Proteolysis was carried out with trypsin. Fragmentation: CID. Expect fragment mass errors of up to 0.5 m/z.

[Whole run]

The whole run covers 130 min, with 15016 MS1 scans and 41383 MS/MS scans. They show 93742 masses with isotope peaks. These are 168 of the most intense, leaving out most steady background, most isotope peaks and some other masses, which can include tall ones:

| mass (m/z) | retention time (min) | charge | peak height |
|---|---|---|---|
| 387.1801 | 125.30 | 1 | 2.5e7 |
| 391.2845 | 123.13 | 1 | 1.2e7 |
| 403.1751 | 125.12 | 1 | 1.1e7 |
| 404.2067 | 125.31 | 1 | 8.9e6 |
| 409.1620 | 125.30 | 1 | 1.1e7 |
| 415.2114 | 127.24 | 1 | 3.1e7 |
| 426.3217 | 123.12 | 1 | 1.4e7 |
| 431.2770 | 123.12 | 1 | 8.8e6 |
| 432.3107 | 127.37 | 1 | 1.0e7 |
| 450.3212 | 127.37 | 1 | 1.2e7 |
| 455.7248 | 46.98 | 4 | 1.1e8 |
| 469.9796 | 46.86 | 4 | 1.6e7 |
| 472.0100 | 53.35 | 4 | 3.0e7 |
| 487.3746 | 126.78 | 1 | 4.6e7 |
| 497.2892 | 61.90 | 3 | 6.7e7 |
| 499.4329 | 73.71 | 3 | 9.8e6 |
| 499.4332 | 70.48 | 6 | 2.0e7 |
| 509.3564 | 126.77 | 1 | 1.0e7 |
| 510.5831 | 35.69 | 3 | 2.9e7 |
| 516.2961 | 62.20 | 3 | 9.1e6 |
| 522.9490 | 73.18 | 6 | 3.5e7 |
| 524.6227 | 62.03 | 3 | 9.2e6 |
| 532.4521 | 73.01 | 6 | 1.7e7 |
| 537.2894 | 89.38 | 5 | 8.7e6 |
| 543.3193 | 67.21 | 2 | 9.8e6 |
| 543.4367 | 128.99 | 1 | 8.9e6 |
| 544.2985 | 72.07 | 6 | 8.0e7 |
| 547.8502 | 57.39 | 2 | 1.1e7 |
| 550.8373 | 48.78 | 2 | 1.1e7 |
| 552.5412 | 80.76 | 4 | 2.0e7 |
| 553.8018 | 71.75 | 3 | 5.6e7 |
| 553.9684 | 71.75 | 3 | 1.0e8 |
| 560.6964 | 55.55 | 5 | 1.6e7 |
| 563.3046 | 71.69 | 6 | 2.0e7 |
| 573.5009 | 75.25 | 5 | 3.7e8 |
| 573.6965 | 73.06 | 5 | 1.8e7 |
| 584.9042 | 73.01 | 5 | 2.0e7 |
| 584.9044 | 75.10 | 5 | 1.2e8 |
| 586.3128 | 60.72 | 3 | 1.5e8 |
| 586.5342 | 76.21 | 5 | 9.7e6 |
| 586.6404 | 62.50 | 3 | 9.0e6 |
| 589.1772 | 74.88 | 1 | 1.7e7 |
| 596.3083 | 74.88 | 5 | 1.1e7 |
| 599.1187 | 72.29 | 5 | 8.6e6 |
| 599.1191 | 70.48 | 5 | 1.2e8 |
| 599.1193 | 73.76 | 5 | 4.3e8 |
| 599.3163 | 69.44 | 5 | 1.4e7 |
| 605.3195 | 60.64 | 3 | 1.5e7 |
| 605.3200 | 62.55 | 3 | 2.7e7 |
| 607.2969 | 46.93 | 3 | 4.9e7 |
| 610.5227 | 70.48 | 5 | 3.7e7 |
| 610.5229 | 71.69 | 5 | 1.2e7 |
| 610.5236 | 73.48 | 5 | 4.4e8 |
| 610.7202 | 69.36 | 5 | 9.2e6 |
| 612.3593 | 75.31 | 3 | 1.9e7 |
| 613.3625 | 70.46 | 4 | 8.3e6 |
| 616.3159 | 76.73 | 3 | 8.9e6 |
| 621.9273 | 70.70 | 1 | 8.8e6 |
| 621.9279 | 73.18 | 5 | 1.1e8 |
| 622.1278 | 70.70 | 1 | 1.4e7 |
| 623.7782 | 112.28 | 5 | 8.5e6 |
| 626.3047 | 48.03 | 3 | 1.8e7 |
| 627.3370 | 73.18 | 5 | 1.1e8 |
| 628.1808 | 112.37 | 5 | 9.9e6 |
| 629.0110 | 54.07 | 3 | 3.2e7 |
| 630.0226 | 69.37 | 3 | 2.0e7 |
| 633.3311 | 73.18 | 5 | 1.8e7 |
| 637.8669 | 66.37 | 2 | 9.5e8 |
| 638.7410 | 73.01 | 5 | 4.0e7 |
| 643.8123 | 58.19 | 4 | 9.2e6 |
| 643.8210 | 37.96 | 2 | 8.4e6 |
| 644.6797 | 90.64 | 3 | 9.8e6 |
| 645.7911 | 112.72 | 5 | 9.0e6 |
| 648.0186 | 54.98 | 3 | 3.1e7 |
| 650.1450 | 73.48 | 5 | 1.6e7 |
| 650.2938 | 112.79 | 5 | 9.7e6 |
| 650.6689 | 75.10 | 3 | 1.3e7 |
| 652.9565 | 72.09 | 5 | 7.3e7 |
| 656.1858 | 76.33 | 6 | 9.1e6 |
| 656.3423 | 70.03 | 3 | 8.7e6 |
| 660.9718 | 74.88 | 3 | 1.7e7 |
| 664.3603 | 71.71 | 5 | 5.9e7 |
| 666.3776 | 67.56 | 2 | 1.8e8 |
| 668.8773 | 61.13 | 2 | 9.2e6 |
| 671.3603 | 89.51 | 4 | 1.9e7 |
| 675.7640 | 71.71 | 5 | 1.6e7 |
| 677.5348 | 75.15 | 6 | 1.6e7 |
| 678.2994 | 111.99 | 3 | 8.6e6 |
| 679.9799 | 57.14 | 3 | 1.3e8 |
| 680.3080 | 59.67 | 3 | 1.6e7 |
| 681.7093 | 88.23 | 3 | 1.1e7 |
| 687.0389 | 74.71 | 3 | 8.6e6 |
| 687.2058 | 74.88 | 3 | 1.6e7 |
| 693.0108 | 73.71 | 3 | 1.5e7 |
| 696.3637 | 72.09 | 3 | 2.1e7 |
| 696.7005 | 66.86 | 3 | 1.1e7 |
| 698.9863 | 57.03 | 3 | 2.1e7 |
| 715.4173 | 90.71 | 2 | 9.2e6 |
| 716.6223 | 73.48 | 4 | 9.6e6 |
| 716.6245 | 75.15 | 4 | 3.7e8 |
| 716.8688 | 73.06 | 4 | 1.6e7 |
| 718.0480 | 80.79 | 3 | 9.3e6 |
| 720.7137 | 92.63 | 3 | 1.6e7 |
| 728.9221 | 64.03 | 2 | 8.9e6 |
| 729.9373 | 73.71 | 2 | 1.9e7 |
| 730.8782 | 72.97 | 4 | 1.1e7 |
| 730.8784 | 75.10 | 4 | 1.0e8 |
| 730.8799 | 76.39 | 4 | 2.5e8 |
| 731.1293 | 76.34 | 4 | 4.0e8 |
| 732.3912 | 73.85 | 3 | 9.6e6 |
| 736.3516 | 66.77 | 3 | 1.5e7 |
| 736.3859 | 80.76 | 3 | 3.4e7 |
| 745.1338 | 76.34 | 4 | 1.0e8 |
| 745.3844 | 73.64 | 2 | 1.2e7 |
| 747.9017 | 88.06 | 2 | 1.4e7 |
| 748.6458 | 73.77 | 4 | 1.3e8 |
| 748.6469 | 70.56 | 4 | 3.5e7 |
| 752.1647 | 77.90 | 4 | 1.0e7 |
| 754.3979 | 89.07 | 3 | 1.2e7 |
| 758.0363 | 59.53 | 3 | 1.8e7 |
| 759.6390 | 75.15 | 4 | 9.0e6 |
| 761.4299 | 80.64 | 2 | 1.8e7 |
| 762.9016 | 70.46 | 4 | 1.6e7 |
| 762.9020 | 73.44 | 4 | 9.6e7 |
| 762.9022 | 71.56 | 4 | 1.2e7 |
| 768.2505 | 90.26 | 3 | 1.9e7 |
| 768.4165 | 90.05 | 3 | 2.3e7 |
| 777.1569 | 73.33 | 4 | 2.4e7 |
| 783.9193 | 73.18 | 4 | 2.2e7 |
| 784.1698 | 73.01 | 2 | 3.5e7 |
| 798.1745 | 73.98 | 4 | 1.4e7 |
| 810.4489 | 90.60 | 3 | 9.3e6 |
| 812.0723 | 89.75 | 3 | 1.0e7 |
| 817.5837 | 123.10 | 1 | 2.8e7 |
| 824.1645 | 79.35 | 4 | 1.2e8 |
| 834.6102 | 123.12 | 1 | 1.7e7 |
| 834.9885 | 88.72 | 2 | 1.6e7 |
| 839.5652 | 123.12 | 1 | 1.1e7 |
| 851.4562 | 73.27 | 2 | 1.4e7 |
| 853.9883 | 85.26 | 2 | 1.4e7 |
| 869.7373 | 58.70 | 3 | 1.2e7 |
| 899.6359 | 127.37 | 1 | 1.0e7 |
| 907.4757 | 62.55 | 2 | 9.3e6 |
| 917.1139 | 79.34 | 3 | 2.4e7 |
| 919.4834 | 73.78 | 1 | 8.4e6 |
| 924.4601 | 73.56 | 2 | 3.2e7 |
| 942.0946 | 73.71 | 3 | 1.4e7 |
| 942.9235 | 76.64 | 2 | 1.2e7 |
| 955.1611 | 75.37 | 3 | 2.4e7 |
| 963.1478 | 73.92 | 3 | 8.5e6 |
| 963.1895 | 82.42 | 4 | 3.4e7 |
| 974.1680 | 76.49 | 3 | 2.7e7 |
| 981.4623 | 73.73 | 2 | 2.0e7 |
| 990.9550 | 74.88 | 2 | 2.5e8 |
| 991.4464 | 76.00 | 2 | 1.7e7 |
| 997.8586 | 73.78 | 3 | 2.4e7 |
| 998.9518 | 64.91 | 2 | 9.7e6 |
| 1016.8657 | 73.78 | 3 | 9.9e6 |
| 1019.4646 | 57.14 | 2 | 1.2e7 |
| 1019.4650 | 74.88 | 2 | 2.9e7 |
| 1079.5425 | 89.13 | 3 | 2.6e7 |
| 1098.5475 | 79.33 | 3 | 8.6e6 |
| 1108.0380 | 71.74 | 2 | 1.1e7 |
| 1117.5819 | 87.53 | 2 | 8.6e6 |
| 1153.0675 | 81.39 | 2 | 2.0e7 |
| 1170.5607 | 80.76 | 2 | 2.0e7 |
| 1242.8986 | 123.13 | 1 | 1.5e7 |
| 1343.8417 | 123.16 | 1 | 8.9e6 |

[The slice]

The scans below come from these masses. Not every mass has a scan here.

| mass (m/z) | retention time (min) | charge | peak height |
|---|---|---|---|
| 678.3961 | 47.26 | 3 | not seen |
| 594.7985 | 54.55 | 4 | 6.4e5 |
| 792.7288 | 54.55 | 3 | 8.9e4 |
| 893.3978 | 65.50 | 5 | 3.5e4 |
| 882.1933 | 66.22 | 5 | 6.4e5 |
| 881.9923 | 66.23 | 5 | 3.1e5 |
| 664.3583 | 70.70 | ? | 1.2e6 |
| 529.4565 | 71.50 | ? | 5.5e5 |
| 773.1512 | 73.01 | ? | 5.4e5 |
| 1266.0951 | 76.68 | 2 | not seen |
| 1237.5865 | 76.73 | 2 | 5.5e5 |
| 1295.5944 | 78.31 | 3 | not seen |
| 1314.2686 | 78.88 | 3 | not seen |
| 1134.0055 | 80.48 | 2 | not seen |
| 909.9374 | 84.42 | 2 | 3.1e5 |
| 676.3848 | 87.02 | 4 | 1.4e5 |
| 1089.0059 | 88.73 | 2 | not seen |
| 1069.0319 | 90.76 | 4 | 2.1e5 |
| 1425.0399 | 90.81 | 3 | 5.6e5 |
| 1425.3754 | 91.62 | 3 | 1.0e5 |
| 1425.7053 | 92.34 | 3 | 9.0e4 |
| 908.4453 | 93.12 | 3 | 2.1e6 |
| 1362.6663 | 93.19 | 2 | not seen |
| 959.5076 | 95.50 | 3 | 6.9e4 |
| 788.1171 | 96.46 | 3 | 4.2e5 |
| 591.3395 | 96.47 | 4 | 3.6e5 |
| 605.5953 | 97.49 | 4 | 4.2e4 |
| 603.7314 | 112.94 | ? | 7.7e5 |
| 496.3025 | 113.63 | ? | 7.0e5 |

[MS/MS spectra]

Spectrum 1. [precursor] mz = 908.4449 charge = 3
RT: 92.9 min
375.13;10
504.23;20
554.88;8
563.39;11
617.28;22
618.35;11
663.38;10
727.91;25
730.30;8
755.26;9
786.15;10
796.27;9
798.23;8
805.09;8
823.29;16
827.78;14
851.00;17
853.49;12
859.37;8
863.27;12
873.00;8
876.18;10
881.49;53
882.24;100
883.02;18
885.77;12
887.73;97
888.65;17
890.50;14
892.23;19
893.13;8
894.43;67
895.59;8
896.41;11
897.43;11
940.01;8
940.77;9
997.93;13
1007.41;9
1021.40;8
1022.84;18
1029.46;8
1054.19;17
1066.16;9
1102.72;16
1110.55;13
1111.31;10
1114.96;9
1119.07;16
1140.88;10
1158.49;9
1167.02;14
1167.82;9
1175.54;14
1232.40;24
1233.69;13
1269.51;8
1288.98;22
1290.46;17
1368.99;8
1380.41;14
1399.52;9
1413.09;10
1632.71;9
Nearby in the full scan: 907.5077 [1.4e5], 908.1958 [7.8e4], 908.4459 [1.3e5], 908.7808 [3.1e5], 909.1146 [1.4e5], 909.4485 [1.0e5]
Match: EHEAFLASLAGAQEDFNYLLELDK
Reliability: secure, 99%
Explained peaks: 375.13 y3 | 504.23 y4 | 554.88 b11-H2O²⁺ | 617.28 y5 | 618.35 y5 iso1 | 663.38 b13²⁺ | 727.91 b14²⁺ | 730.30 y6 | 798.23 b7 | 827.78 y14²⁺ | 997.93 b18²⁺ | 1007.41 y8 | 1054.19 b19²⁺ | 1110.55 b20²⁺ | 1175.54 b21²⁺ | 1269.51 y10

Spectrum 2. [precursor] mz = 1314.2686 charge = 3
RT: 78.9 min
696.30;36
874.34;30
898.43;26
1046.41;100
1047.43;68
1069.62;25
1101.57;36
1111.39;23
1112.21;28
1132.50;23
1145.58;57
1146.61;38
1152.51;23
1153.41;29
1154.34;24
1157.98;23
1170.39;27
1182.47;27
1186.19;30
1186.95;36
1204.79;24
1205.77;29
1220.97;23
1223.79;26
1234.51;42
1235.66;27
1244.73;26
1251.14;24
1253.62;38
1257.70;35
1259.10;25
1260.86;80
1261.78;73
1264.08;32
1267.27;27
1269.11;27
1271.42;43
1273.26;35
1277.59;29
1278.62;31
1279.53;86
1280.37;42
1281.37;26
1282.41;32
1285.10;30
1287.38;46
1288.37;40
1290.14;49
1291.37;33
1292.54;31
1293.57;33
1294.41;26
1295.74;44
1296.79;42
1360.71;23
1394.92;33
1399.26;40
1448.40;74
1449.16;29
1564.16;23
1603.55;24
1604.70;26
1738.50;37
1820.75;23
Match: [Carbamidomethyl]-TPEELSAIKQVYEEEYGSNLEDDVVGDTSGYYQR
Reliability: outside chance, 30%
Explained peaks: 696.30 b6-H2O | 874.34 y7 | 898.43 b8 | 1046.41 y9 | 1047.43 y9 iso1 | 1069.62 y19²⁺ | 1145.58 y10 | 1146.61 y10 iso1 | 1186.19 y31³⁺ | 1234.51 b21²⁺ | 1244.73 y11 | 1253.62 b11 | 1448.40 b25²⁺ | 1603.55 y14 | 1604.70 y14 iso1 | 1738.50 b31²⁺

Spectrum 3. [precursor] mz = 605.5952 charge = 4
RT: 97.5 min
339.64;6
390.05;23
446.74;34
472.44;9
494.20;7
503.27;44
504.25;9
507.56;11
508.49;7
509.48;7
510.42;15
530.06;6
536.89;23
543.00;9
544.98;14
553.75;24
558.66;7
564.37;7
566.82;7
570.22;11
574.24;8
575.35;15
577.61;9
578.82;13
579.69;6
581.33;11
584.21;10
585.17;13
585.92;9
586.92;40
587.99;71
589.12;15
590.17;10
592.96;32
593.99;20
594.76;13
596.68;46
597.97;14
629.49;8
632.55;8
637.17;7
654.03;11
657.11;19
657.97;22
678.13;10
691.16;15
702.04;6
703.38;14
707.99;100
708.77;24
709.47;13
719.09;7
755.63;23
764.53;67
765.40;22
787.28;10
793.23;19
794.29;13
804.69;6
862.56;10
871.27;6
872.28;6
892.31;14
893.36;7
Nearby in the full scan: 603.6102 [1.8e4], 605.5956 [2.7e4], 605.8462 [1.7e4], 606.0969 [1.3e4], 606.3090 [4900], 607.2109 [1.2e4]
Match: [Carbamidomethyl]-VHAELADVLTEAVVDSILAIRK
Reliability: outside chance, 20%
Alternatives: VH[Carbamidomethyl]AELADVLTEAVVDSILAIRK, outside chance, 15%
Localization is not certain.
Explained peaks under the best match: 339.64 b6²⁺ | 446.74 b8²⁺ | 494.20 b4 | 503.27 b9²⁺ | 553.75 b10²⁺ | 592.96 y11²⁺ | 654.03 b12²⁺ | 703.38 b13²⁺ | 707.99 y13²⁺ | 764.53 y14²⁺ | 892.31 b8 | 893.36 b8 iso1

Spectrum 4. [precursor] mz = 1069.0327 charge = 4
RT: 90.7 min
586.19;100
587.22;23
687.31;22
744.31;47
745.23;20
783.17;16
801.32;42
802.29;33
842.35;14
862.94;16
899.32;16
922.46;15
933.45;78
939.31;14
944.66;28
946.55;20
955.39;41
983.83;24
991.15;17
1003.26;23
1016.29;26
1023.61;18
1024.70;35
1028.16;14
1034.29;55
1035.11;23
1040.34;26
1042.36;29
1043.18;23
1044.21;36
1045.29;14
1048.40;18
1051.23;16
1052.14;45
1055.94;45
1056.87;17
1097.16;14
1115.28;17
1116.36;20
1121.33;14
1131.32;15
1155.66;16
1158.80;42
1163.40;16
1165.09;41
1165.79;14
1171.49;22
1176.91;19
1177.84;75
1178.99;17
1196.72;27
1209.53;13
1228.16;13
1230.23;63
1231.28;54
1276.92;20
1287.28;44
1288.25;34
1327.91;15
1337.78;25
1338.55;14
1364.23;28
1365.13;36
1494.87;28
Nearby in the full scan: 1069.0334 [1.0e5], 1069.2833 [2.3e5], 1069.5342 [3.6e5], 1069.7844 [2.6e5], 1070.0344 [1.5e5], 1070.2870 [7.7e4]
Match: QGQIIYNWQGAQSTQDEVAASAILTAQLDEELGGTPVQSR
Reliability: probable, 90%
Explained peaks: 586.19 y5 | 587.22 y5 iso1 | 687.31 y6 | 744.31 y7 | 745.23 y7 iso1 | 801.32 y8 | 1003.26 b8 | 1131.32 b9 | 1163.40 y23²⁺ | 1165.09 b22-H2O²⁺ | 1171.49 b10-NH3 | 1228.16 y24²⁺ | 1287.28 b24²⁺ or y12 | 1337.78 b25²⁺ | 1364.23 b26-H2O²⁺

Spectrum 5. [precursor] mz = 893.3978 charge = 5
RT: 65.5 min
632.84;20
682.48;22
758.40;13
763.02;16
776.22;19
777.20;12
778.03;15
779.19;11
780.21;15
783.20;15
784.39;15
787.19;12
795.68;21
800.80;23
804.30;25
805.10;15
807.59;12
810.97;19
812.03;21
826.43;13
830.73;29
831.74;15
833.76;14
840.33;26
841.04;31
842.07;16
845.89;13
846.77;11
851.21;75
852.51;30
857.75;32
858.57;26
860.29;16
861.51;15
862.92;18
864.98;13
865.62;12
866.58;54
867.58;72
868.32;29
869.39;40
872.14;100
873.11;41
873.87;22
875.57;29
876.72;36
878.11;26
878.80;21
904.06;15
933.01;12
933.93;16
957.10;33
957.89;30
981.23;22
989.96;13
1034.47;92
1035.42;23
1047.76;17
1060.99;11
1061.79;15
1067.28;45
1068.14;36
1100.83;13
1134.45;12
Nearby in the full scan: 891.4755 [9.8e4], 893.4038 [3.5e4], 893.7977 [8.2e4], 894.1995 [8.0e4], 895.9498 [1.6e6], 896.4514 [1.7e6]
Match: [Carbamidomethyl]-AYHPQC[Carbamidomethyl]FTC[Carbamidomethyl]VVC[Carbamidomethyl]AC[Carbamidomethyl]PLEGTSFIVDQANQPHC[Carbamidomethyl]VPDYHK
Reliability: outside chance, 10%
Alternatives: AYHPQC[Carbamidomethyl]FTC[Carbamidomethyl]VVC[Carbamidomethyl]AC[Carbamidomethyl]PLEGTSFIVDQANQPH[Carbamidomethyl]C[Carbamidomethyl]VPDYHK, outside chance, 5%; AYH[Carbamidomethyl]PQC[Carbamidomethyl]FTC[Carbamidomethyl]VVC[Carbamidomethyl]AC[Carbamidomethyl]PLEGTSFIVDQANQPHC[Carbamidomethyl]VPDYHK, outside chance, 5%
Localization is not certain.
Explained peaks under the best match: 758.40 y6 | 1034.47 y17²⁺ or a8

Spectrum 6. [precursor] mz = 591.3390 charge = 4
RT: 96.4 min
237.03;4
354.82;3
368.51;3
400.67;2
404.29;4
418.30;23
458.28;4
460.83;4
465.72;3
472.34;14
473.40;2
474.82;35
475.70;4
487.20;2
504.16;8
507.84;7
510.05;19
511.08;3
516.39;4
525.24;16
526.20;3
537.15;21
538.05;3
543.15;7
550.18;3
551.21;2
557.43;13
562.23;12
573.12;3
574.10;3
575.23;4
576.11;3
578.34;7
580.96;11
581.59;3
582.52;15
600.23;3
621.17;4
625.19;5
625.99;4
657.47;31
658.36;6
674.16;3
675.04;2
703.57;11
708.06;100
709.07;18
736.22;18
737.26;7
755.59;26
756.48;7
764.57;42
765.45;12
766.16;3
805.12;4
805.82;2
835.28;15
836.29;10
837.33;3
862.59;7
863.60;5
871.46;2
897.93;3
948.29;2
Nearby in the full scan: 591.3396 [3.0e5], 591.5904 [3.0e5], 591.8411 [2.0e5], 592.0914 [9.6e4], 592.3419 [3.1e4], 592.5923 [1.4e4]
Match: VHAELADVLTEAVVDSILAIRK
Reliability: secure, 99%
Explained peaks: 237.03 b2 | 418.30 b8²⁺ | 472.34 y13³⁺ | 474.82 b9²⁺ | 487.20 y4 | 510.05 y14³⁺ | 525.24 b10²⁺ | 550.18 b5 | 557.43 y10²⁺ | 580.96 b11-H2O²⁺ | 582.52 y5-H2O | 657.47 y12²⁺ | 708.06 y13²⁺ | 736.22 b7 | 737.26 b7 iso1 | 755.59 y14-H2O²⁺ or y21³⁺ | 764.57 y14²⁺ | 835.28 b8 | 836.29 b8 iso1 | 871.46 y16²⁺

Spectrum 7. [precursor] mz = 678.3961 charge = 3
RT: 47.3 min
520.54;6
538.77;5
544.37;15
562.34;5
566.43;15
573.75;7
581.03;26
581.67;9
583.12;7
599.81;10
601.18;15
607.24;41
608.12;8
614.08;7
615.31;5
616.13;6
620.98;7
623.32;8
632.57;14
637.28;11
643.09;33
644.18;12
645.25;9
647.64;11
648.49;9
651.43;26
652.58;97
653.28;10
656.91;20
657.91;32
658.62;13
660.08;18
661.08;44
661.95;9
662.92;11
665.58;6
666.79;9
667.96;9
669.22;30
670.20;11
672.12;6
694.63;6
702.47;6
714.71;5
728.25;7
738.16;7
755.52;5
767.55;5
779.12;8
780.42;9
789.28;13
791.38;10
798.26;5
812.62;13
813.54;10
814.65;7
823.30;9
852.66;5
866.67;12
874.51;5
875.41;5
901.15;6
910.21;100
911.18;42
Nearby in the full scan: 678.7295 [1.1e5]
Match: no confident match

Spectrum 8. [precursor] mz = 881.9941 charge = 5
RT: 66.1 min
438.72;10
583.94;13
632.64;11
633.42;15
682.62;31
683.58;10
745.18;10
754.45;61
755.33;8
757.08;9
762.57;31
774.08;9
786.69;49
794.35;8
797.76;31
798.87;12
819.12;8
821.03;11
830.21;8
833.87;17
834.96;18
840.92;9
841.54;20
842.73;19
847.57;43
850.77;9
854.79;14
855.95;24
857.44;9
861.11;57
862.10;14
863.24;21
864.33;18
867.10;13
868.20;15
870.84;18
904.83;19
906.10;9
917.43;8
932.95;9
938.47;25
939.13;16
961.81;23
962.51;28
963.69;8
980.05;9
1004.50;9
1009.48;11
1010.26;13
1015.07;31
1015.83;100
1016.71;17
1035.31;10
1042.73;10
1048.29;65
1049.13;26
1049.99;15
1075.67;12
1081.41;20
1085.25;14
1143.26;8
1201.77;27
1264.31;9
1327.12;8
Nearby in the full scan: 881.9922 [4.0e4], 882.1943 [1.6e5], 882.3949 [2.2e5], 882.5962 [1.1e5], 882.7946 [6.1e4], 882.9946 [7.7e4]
Match: AYHPQC[Carbamidomethyl]FTC[Carbamidomethyl]VVC[Carbamidomethyl]AC[Carbamidomethyl]PLEGTSFIVDQANQPHC[Carbamidomethyl]VPDYHK
Reliability: probable, 90%
Explained peaks: 682.62 b11²⁺ | 762.57 b12²⁺ | 797.76 b13²⁺ or y13²⁺ | 917.43 b15-H2O²⁺ | 1048.29 y27³⁺ | 1081.41 y28³⁺ | 1327.12 y23²⁺

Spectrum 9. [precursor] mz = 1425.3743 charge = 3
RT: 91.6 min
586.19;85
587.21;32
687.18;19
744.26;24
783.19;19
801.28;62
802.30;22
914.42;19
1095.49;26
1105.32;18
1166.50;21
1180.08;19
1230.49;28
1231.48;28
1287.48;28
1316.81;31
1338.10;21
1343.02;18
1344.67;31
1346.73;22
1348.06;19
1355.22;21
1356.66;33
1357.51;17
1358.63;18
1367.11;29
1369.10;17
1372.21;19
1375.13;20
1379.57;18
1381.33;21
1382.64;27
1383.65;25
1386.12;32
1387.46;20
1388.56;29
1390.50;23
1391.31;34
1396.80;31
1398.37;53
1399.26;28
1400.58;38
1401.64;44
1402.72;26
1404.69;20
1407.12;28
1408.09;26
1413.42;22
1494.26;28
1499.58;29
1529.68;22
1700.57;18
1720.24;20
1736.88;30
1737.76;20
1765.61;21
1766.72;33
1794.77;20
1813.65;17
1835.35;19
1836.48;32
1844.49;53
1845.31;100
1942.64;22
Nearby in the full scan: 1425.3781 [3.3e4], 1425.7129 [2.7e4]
Match: QGQIIYNWQGAQSTQDEVAASAILTAQLDEELGGTPVQSR via the M+1 peak
Reliability: probable, 85%
Explained peaks: 586.19 y5 | 587.21 y5 iso1 | 687.18 y6 | 744.26 y7 | 801.28 y8 | 802.30 y8 iso1 | 914.42 y9 | 1095.49 b20²⁺ | 1230.49 b23²⁺ | 1287.48 y12 | 1382.64 y13-H2O | 1383.65 y13-H2O iso1 | 1387.46 b12 | 1391.31 y27-H2O²⁺ | 1400.58 y13 | 1700.57 y16 | 1736.88 b32²⁺ | 1765.61 b33²⁺ | 1813.65 y17 | 1835.35 b35-H2O²⁺ | 1844.49 b35²⁺ | 1942.64 b37²⁺

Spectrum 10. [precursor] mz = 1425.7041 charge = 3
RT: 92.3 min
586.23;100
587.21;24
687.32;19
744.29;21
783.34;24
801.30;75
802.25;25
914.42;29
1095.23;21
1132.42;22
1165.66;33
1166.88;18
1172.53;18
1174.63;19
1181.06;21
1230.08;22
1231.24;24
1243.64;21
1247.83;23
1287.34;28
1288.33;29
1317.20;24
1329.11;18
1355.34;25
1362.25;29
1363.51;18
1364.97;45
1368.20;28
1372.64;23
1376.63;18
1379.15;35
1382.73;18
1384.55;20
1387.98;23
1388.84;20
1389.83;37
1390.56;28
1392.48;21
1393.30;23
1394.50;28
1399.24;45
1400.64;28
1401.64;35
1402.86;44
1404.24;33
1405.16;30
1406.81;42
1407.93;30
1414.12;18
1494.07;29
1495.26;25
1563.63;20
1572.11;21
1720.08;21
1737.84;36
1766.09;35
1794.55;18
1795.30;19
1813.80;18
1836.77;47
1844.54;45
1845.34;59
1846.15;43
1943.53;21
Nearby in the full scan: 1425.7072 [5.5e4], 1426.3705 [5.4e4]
Match: QGQIIYN[Deamidated]WQGAQSTQDEVAASAILTAQLDEELGGTPVQSR via the M+1 peak
Reliability: favoured, 65%
Explained peaks: 586.23 y5 | 587.21 y5 iso1 | 687.32 y6 | 744.29 y7 | 783.34 y8-H2O | 801.30 y8 | 802.25 y8 iso1 | 914.42 y9 | 1132.42 b9 | 1165.66 b22-H2O²⁺ | 1172.53 y11 | 1174.63 b22²⁺ | 1231.24 b23²⁺ | 1287.34 y12 or b24²⁺ | 1329.11 b25-H2O²⁺ | 1400.64 y13 | 1494.07 b28²⁺ | 1572.11 y31²⁺ | 1766.09 b33²⁺ | 1794.55 b34²⁺ | 1813.80 y17 | 1845.34 b35²⁺

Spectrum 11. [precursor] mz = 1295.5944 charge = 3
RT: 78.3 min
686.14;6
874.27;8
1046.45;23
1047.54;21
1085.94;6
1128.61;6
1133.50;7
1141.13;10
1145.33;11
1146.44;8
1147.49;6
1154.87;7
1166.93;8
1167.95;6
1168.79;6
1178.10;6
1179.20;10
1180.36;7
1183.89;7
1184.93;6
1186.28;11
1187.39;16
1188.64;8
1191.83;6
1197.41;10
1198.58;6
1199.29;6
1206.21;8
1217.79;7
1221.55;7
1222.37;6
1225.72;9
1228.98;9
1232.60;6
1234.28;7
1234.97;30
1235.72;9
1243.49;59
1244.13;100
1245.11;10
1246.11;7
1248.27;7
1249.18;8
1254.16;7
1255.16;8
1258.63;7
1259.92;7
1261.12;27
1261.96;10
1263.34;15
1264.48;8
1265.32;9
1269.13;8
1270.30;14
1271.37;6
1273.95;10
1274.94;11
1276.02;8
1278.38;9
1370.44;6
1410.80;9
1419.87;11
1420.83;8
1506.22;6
Match: TPEELSAIKQVYEEEYGSNLEDDVVGDTSGYYQR via the M+1 peak
Reliability: favoured, 70%
Explained peaks: 686.14 y5 | 874.27 y7 | 1046.45 y9 | 1141.13 b20²⁺ | 1145.33 y10 | 1146.44 y10 iso1 | 1186.28 y31³⁺ | 1244.13 y11 | 1245.11 y11 iso1 | 1263.34 b22²⁺ or y22²⁺ | 1410.80 b25-H2O²⁺ | 1419.87 b25²⁺

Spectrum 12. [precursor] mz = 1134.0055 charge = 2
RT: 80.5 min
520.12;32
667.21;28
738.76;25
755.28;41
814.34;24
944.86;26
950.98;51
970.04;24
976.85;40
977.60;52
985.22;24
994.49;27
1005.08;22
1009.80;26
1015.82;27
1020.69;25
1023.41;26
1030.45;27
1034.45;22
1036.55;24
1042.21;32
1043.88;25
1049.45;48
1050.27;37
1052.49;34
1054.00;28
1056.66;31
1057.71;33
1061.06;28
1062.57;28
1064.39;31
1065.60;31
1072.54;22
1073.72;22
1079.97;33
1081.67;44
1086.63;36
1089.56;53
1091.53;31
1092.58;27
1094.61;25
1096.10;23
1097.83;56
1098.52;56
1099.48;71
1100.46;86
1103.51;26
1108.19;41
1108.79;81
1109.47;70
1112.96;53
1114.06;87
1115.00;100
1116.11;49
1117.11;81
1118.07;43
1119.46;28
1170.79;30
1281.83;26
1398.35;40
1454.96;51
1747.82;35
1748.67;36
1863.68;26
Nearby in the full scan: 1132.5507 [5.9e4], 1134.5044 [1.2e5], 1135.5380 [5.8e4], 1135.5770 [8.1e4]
Match: [Carbamidomethyl]-ISFDPQDTFESEFYLDEK
Reliability: uncertain, 40%
Explained peaks: 520.12 b4 | 667.21 y5 | 814.34 y6 | 1030.45 y8 | 1049.45 y17²⁺ | 1747.82 y14 | 1748.67 y14 iso1

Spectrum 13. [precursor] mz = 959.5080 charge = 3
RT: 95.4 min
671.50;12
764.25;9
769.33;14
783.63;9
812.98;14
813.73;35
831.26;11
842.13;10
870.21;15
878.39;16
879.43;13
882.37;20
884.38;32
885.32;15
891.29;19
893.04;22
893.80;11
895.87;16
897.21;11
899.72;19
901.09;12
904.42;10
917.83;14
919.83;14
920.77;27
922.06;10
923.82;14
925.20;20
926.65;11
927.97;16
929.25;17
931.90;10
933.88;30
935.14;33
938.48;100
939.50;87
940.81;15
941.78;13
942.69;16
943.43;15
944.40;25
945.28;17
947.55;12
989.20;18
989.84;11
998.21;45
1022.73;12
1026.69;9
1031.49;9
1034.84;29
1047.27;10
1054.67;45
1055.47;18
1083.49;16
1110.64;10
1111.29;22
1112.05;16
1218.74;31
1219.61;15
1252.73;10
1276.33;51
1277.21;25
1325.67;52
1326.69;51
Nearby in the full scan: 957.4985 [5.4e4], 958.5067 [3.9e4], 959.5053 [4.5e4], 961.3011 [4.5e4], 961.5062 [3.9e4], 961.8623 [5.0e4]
Match: LLVDSQLLQQLYQDSDDLKTWINK
Reliability: probable, 90%
Explained peaks: 769.33 b7 | 813.73 y13²⁺ | 870.21 y14²⁺ | 884.38 y22³⁺ | 933.88 y15²⁺ | 998.21 y16²⁺ | 1054.67 y17²⁺ | 1111.29 y18²⁺ | 1218.74 y20²⁺ | 1276.33 y21²⁺ | 1325.67 y22²⁺

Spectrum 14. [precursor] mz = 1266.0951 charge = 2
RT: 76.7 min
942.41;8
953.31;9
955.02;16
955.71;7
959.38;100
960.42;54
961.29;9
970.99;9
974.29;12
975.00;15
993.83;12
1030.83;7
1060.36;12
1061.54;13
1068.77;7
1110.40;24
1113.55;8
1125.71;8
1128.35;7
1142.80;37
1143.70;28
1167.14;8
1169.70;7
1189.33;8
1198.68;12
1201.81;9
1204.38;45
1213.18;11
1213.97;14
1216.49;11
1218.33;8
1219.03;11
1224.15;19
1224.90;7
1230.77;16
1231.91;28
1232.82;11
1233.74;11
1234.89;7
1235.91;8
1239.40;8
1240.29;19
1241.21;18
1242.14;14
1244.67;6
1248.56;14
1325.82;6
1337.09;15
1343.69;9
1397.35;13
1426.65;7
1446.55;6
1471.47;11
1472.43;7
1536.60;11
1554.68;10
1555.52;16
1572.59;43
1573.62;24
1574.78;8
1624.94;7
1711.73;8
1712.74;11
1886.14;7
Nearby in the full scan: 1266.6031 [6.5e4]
Match: [Carbamidomethyl]-LSTNLSFSC[Carbamidomethyl]FEQTPPENSFLR
Reliability: outside chance, 35%
Explained peaks: 942.41 y8-NH3 | 959.38 y8 | 960.42 y8 iso1 | 1060.36 y9 | 1343.69 b11 | 1446.55 y12-H2O | 1471.47 b12 | 1472.43 b12 iso1 | 1554.68 b13-H2O | 1555.52 b13-NH3 | 1572.59 b13 | 1573.62 b13 iso1 | 1711.73 y14

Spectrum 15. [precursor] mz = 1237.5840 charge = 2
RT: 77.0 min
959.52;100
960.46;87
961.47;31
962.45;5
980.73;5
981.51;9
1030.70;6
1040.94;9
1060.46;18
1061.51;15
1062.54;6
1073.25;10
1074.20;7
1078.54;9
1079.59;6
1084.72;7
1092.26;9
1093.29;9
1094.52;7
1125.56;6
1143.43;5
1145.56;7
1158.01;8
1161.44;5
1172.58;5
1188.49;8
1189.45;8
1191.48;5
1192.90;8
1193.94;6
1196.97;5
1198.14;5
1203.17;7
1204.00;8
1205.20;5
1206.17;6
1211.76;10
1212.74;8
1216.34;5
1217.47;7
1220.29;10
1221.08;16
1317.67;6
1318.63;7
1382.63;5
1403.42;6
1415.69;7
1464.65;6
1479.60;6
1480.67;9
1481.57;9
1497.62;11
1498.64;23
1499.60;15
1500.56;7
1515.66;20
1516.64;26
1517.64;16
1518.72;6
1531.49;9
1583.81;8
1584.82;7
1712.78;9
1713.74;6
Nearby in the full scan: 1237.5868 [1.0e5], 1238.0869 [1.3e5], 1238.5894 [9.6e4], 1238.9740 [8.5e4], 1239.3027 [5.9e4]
Match: LSTNLSFSC[Carbamidomethyl]FEQTPPENSFLR
Reliability: probable, 90%
Explained peaks: 959.52 y8 | 1060.46 y9 | 1188.49 y10 | 1317.67 y11 | 1464.65 y12 | 1497.62 b13-H2O | 1498.64 b13-NH3 | 1499.60 b13-NH3 iso1 | 1515.66 b13

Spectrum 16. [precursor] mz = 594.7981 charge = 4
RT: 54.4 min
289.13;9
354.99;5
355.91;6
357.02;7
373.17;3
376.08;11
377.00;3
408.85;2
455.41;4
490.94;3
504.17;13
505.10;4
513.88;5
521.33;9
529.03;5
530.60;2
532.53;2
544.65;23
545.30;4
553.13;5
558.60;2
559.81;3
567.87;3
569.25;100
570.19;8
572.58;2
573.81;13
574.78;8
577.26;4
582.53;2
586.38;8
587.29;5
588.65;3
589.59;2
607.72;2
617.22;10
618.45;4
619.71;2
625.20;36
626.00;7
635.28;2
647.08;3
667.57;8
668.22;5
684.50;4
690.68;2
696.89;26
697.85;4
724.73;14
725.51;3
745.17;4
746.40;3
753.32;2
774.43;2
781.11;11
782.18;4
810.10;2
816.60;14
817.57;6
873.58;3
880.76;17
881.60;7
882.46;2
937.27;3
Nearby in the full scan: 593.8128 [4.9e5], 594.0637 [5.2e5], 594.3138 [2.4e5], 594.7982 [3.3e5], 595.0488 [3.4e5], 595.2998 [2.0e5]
Match: RDEAEKTPVGGC[Carbamidomethyl]FLAQLQSGGR
Reliability: secure, 99%
Explained peaks: 289.13 y3 | 376.08 y4 | 377.00 y4 iso1 | 504.17 y5 | 505.10 y5 iso1 | 544.65 b15³⁺ | 617.22 y6 | 625.20 b17³⁺ | 667.57 b18³⁺ or y13-NH3²⁺ | 724.73 b13²⁺ | 781.11 b14²⁺ | 816.60 b15²⁺ | 880.76 b16²⁺

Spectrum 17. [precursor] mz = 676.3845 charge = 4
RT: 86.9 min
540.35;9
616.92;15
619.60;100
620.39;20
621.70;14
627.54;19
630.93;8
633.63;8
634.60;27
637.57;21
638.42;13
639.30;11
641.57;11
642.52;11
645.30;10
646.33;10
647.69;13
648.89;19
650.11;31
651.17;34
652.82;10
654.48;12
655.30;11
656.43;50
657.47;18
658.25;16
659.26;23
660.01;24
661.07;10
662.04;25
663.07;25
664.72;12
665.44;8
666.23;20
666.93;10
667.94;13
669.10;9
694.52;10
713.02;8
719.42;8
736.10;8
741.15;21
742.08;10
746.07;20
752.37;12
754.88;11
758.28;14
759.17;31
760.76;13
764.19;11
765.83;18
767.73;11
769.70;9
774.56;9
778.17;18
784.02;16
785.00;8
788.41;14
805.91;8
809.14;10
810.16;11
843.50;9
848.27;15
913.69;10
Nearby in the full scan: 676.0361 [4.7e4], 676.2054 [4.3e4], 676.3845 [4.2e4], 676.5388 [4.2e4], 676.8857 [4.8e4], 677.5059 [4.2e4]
Match: SSIDKNITLLHYLITIVENKYPK
Reliability: secure, 98%
Explained peaks: 659.26 y11²⁺ | 758.28 b7 | 778.17 y6

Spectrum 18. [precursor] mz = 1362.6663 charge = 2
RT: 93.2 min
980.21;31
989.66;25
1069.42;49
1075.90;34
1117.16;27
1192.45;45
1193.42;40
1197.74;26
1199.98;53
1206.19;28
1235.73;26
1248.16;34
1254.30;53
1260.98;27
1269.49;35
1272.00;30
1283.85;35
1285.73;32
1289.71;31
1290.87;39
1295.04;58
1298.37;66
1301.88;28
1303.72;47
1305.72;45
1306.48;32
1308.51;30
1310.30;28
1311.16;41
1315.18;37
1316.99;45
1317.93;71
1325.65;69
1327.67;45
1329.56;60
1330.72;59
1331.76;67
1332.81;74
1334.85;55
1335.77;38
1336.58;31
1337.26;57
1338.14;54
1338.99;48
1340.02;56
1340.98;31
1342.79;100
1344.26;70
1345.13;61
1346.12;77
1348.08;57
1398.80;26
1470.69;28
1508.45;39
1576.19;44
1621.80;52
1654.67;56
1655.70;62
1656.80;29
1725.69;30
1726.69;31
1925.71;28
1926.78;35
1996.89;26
Match: EHEAFLASLAGAQEDFNYLLELDK via the M+1 peak
Reliability: probable, 90%
Explained peaks: 1069.42 b10 | 1197.74 b12 | 1269.49 y10 | 1308.51 b13-NH3 | 1325.65 b13 | 1398.80 y11 | 1654.67 y14 | 1655.70 y14 iso1 | 1725.69 y15 | 1726.69 y15 iso1 | 1925.71 y17 | 1926.78 y17 iso1 | 1996.89 y18

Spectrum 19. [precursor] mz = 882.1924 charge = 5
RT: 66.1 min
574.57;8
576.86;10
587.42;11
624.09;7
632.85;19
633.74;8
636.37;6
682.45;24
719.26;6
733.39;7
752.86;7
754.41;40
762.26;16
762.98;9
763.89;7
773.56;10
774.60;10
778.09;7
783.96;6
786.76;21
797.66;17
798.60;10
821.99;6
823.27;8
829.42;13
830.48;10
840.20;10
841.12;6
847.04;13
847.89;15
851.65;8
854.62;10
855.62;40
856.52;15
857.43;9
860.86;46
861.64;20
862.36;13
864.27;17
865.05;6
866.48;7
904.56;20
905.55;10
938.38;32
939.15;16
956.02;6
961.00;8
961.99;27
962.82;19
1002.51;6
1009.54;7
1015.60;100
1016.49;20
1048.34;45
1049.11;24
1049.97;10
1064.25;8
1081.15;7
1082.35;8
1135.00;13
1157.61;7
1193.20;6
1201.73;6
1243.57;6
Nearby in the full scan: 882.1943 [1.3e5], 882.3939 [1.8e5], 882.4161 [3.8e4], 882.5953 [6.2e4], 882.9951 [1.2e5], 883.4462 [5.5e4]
Match: AYHPQC[Carbamidomethyl]FTC[Carbamidomethyl]VVC[Carbamidomethyl]AC[Carbamidomethyl]PLEGTSFIVDQANQPHC[Carbamidomethyl]VPDYHK via the M+1 peak
Reliability: uncertain, 50%
Alternatives: AYHPQC[Carbamidomethyl]FTC[Carbamidomethyl]VVC[Carbamidomethyl]AC[Carbamidomethyl]PLEGTSFIVDQ[Deamidated]ANQPHC[Carbamidomethyl]VPDYHK, outside chance, 10%; AYHPQC[Carbamidomethyl]FTC[Carbamidomethyl]VVC[Carbamidomethyl]AC[Carbamidomethyl]PLEGTSFIVDQAN[Deamidated]QPHC[Carbamidomethyl]VPDYHK, outside chance, 10%; AYHPQC[Carbamidomethyl]FTC[Carbamidomethyl]VVC[Carbamidomethyl]AC[Carbamidomethyl]PLEGTSFIVDQANQ[Deamidated]PHC[Carbamidomethyl]VPDYHK, outside chance, 5%
Explained peaks under the best match: 576.86 y9²⁺ | 632.85 b10²⁺ | 682.45 b11²⁺ | 733.39 y12²⁺ | 762.26 b12²⁺ | 797.66 y13²⁺ or b13²⁺ | 904.56 b7 or y15²⁺ | 938.38 y24³⁺ | 961.00 y16²⁺ | 961.99 y25³⁺ | 1015.60 y26³⁺ | 1048.34 y27³⁺ | 1243.57 b21²⁺

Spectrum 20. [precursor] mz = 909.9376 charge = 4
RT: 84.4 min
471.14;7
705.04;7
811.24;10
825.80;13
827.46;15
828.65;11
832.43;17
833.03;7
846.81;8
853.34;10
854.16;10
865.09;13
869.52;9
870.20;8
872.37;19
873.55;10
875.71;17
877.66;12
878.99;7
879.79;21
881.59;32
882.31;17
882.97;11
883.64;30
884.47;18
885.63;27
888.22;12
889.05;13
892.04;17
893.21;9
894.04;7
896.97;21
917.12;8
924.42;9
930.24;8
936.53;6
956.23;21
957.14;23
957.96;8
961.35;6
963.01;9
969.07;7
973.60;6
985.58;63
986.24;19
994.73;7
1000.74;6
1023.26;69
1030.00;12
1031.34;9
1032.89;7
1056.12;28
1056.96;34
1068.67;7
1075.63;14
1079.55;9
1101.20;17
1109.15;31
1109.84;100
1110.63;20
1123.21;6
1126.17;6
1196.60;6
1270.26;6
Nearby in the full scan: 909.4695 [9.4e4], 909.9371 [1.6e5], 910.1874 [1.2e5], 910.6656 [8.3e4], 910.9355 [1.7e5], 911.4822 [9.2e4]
Match: FYC[Carbamidomethyl]VLSTEASEEDLNRLDSEAC[Carbamidomethyl]EVLFSKPVK via the M+1 peak
Reliability: favoured, 65%
Explained peaks: 471.14 b3 | 853.34 b7-H2O | 879.79 b15²⁺ or y23³⁺ | 985.58 y26³⁺ | 1023.26 y27³⁺ | 1056.12 y28³⁺ | 1109.15 y29³⁺

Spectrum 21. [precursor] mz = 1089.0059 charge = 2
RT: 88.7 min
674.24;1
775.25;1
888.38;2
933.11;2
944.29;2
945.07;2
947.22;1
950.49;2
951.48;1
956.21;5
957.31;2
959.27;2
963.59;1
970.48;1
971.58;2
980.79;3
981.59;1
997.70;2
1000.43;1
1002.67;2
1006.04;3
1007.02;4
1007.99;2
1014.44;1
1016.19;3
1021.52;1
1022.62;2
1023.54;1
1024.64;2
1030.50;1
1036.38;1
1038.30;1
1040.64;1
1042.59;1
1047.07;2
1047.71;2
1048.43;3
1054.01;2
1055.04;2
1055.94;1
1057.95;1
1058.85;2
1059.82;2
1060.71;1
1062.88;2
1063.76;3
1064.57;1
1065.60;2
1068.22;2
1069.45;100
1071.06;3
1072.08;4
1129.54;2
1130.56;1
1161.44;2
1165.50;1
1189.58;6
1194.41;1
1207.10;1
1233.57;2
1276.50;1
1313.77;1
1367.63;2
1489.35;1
Match: GEELDEDLFLQLTGGH[Carbamidomethyl]EAF
Reliability: outside chance, 30%
Alternatives: GEELDEDLFLQLTGGHE[Carbamidomethyl]AF, outside chance, 5%
Localization is not certain.
Explained peaks under the best match: 1048.43 b9

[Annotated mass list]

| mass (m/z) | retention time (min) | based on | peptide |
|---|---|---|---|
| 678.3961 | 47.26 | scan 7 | unlabelled |
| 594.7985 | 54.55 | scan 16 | RDEAEKTPVGGC[Carbamidomethyl]FLAQLQSGGR |
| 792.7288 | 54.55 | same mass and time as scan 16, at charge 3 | RDEAEKTPVGGC[Carbamidomethyl]FLAQLQSGGR |
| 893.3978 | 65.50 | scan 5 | [Carbamidomethyl]-AYHPQC[Carbamidomethyl]FTC[Carbamidomethyl]VVC[Carbamidomethyl]AC[Carbamidomethyl]PLEGTSFIVDQANQPHC[Carbamidomethyl]VPDYHK (only a guess) |
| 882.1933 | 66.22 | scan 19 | AYHPQC[Carbamidomethyl]FTC[Carbamidomethyl]VVC[Carbamidomethyl]AC[Carbamidomethyl]PLEGTSFIVDQANQPHC[Carbamidomethyl]VPDYHK via the M+1 peak (uncertain) |
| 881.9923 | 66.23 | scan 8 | AYHPQC[Carbamidomethyl]FTC[Carbamidomethyl]VVC[Carbamidomethyl]AC[Carbamidomethyl]PLEGTSFIVDQANQPHC[Carbamidomethyl]VPDYHK |
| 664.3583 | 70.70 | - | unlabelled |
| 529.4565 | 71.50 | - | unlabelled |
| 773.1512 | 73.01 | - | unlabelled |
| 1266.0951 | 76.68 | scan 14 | [Carbamidomethyl]-LSTNLSFSC[Carbamidomethyl]FEQTPPENSFLR (only a guess) |
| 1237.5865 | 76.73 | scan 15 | LSTNLSFSC[Carbamidomethyl]FEQTPPENSFLR |
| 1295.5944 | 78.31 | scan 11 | TPEELSAIKQVYEEEYGSNLEDDVVGDTSGYYQR via the M+1 peak (uncertain) |
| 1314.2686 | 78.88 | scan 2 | [Carbamidomethyl]-TPEELSAIKQVYEEEYGSNLEDDVVGDTSGYYQR (only a guess) |
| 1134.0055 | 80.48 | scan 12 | [Carbamidomethyl]-ISFDPQDTFESEFYLDEK (only a guess) |
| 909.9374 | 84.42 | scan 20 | FYC[Carbamidomethyl]VLSTEASEEDLNRLDSEAC[Carbamidomethyl]EVLFSKPVK via the M+1 peak (uncertain) |
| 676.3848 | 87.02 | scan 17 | SSIDKNITLLHYLITIVENKYPK |
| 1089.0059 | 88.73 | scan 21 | GEELDEDLFLQLTGGH[Carbamidomethyl]EAF (only a guess) |
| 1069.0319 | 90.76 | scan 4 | QGQIIYNWQGAQSTQDEVAASAILTAQLDEELGGTPVQSR |
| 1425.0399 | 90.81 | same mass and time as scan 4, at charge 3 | QGQIIYNWQGAQSTQDEVAASAILTAQLDEELGGTPVQSR |
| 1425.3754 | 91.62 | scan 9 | QGQIIYNWQGAQSTQDEVAASAILTAQLDEELGGTPVQSR via the M+1 peak |
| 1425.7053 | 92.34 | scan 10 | QGQIIYN[Deamidated]WQGAQSTQDEVAASAILTAQLDEELGGTPVQSR via the M+1 peak (uncertain) |
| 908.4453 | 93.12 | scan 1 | EHEAFLASLAGAQEDFNYLLELDK |
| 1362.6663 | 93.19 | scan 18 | EHEAFLASLAGAQEDFNYLLELDK via the M+1 peak |
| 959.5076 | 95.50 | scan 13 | LLVDSQLLQQLYQDSDDLKTWINK |
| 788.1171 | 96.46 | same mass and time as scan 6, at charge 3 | VHAELADVLTEAVVDSILAIRK |
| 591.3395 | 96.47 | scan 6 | VHAELADVLTEAVVDSILAIRK |
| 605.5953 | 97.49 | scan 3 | [Carbamidomethyl]-VHAELADVLTEAVVDSILAIRK (only a guess) |
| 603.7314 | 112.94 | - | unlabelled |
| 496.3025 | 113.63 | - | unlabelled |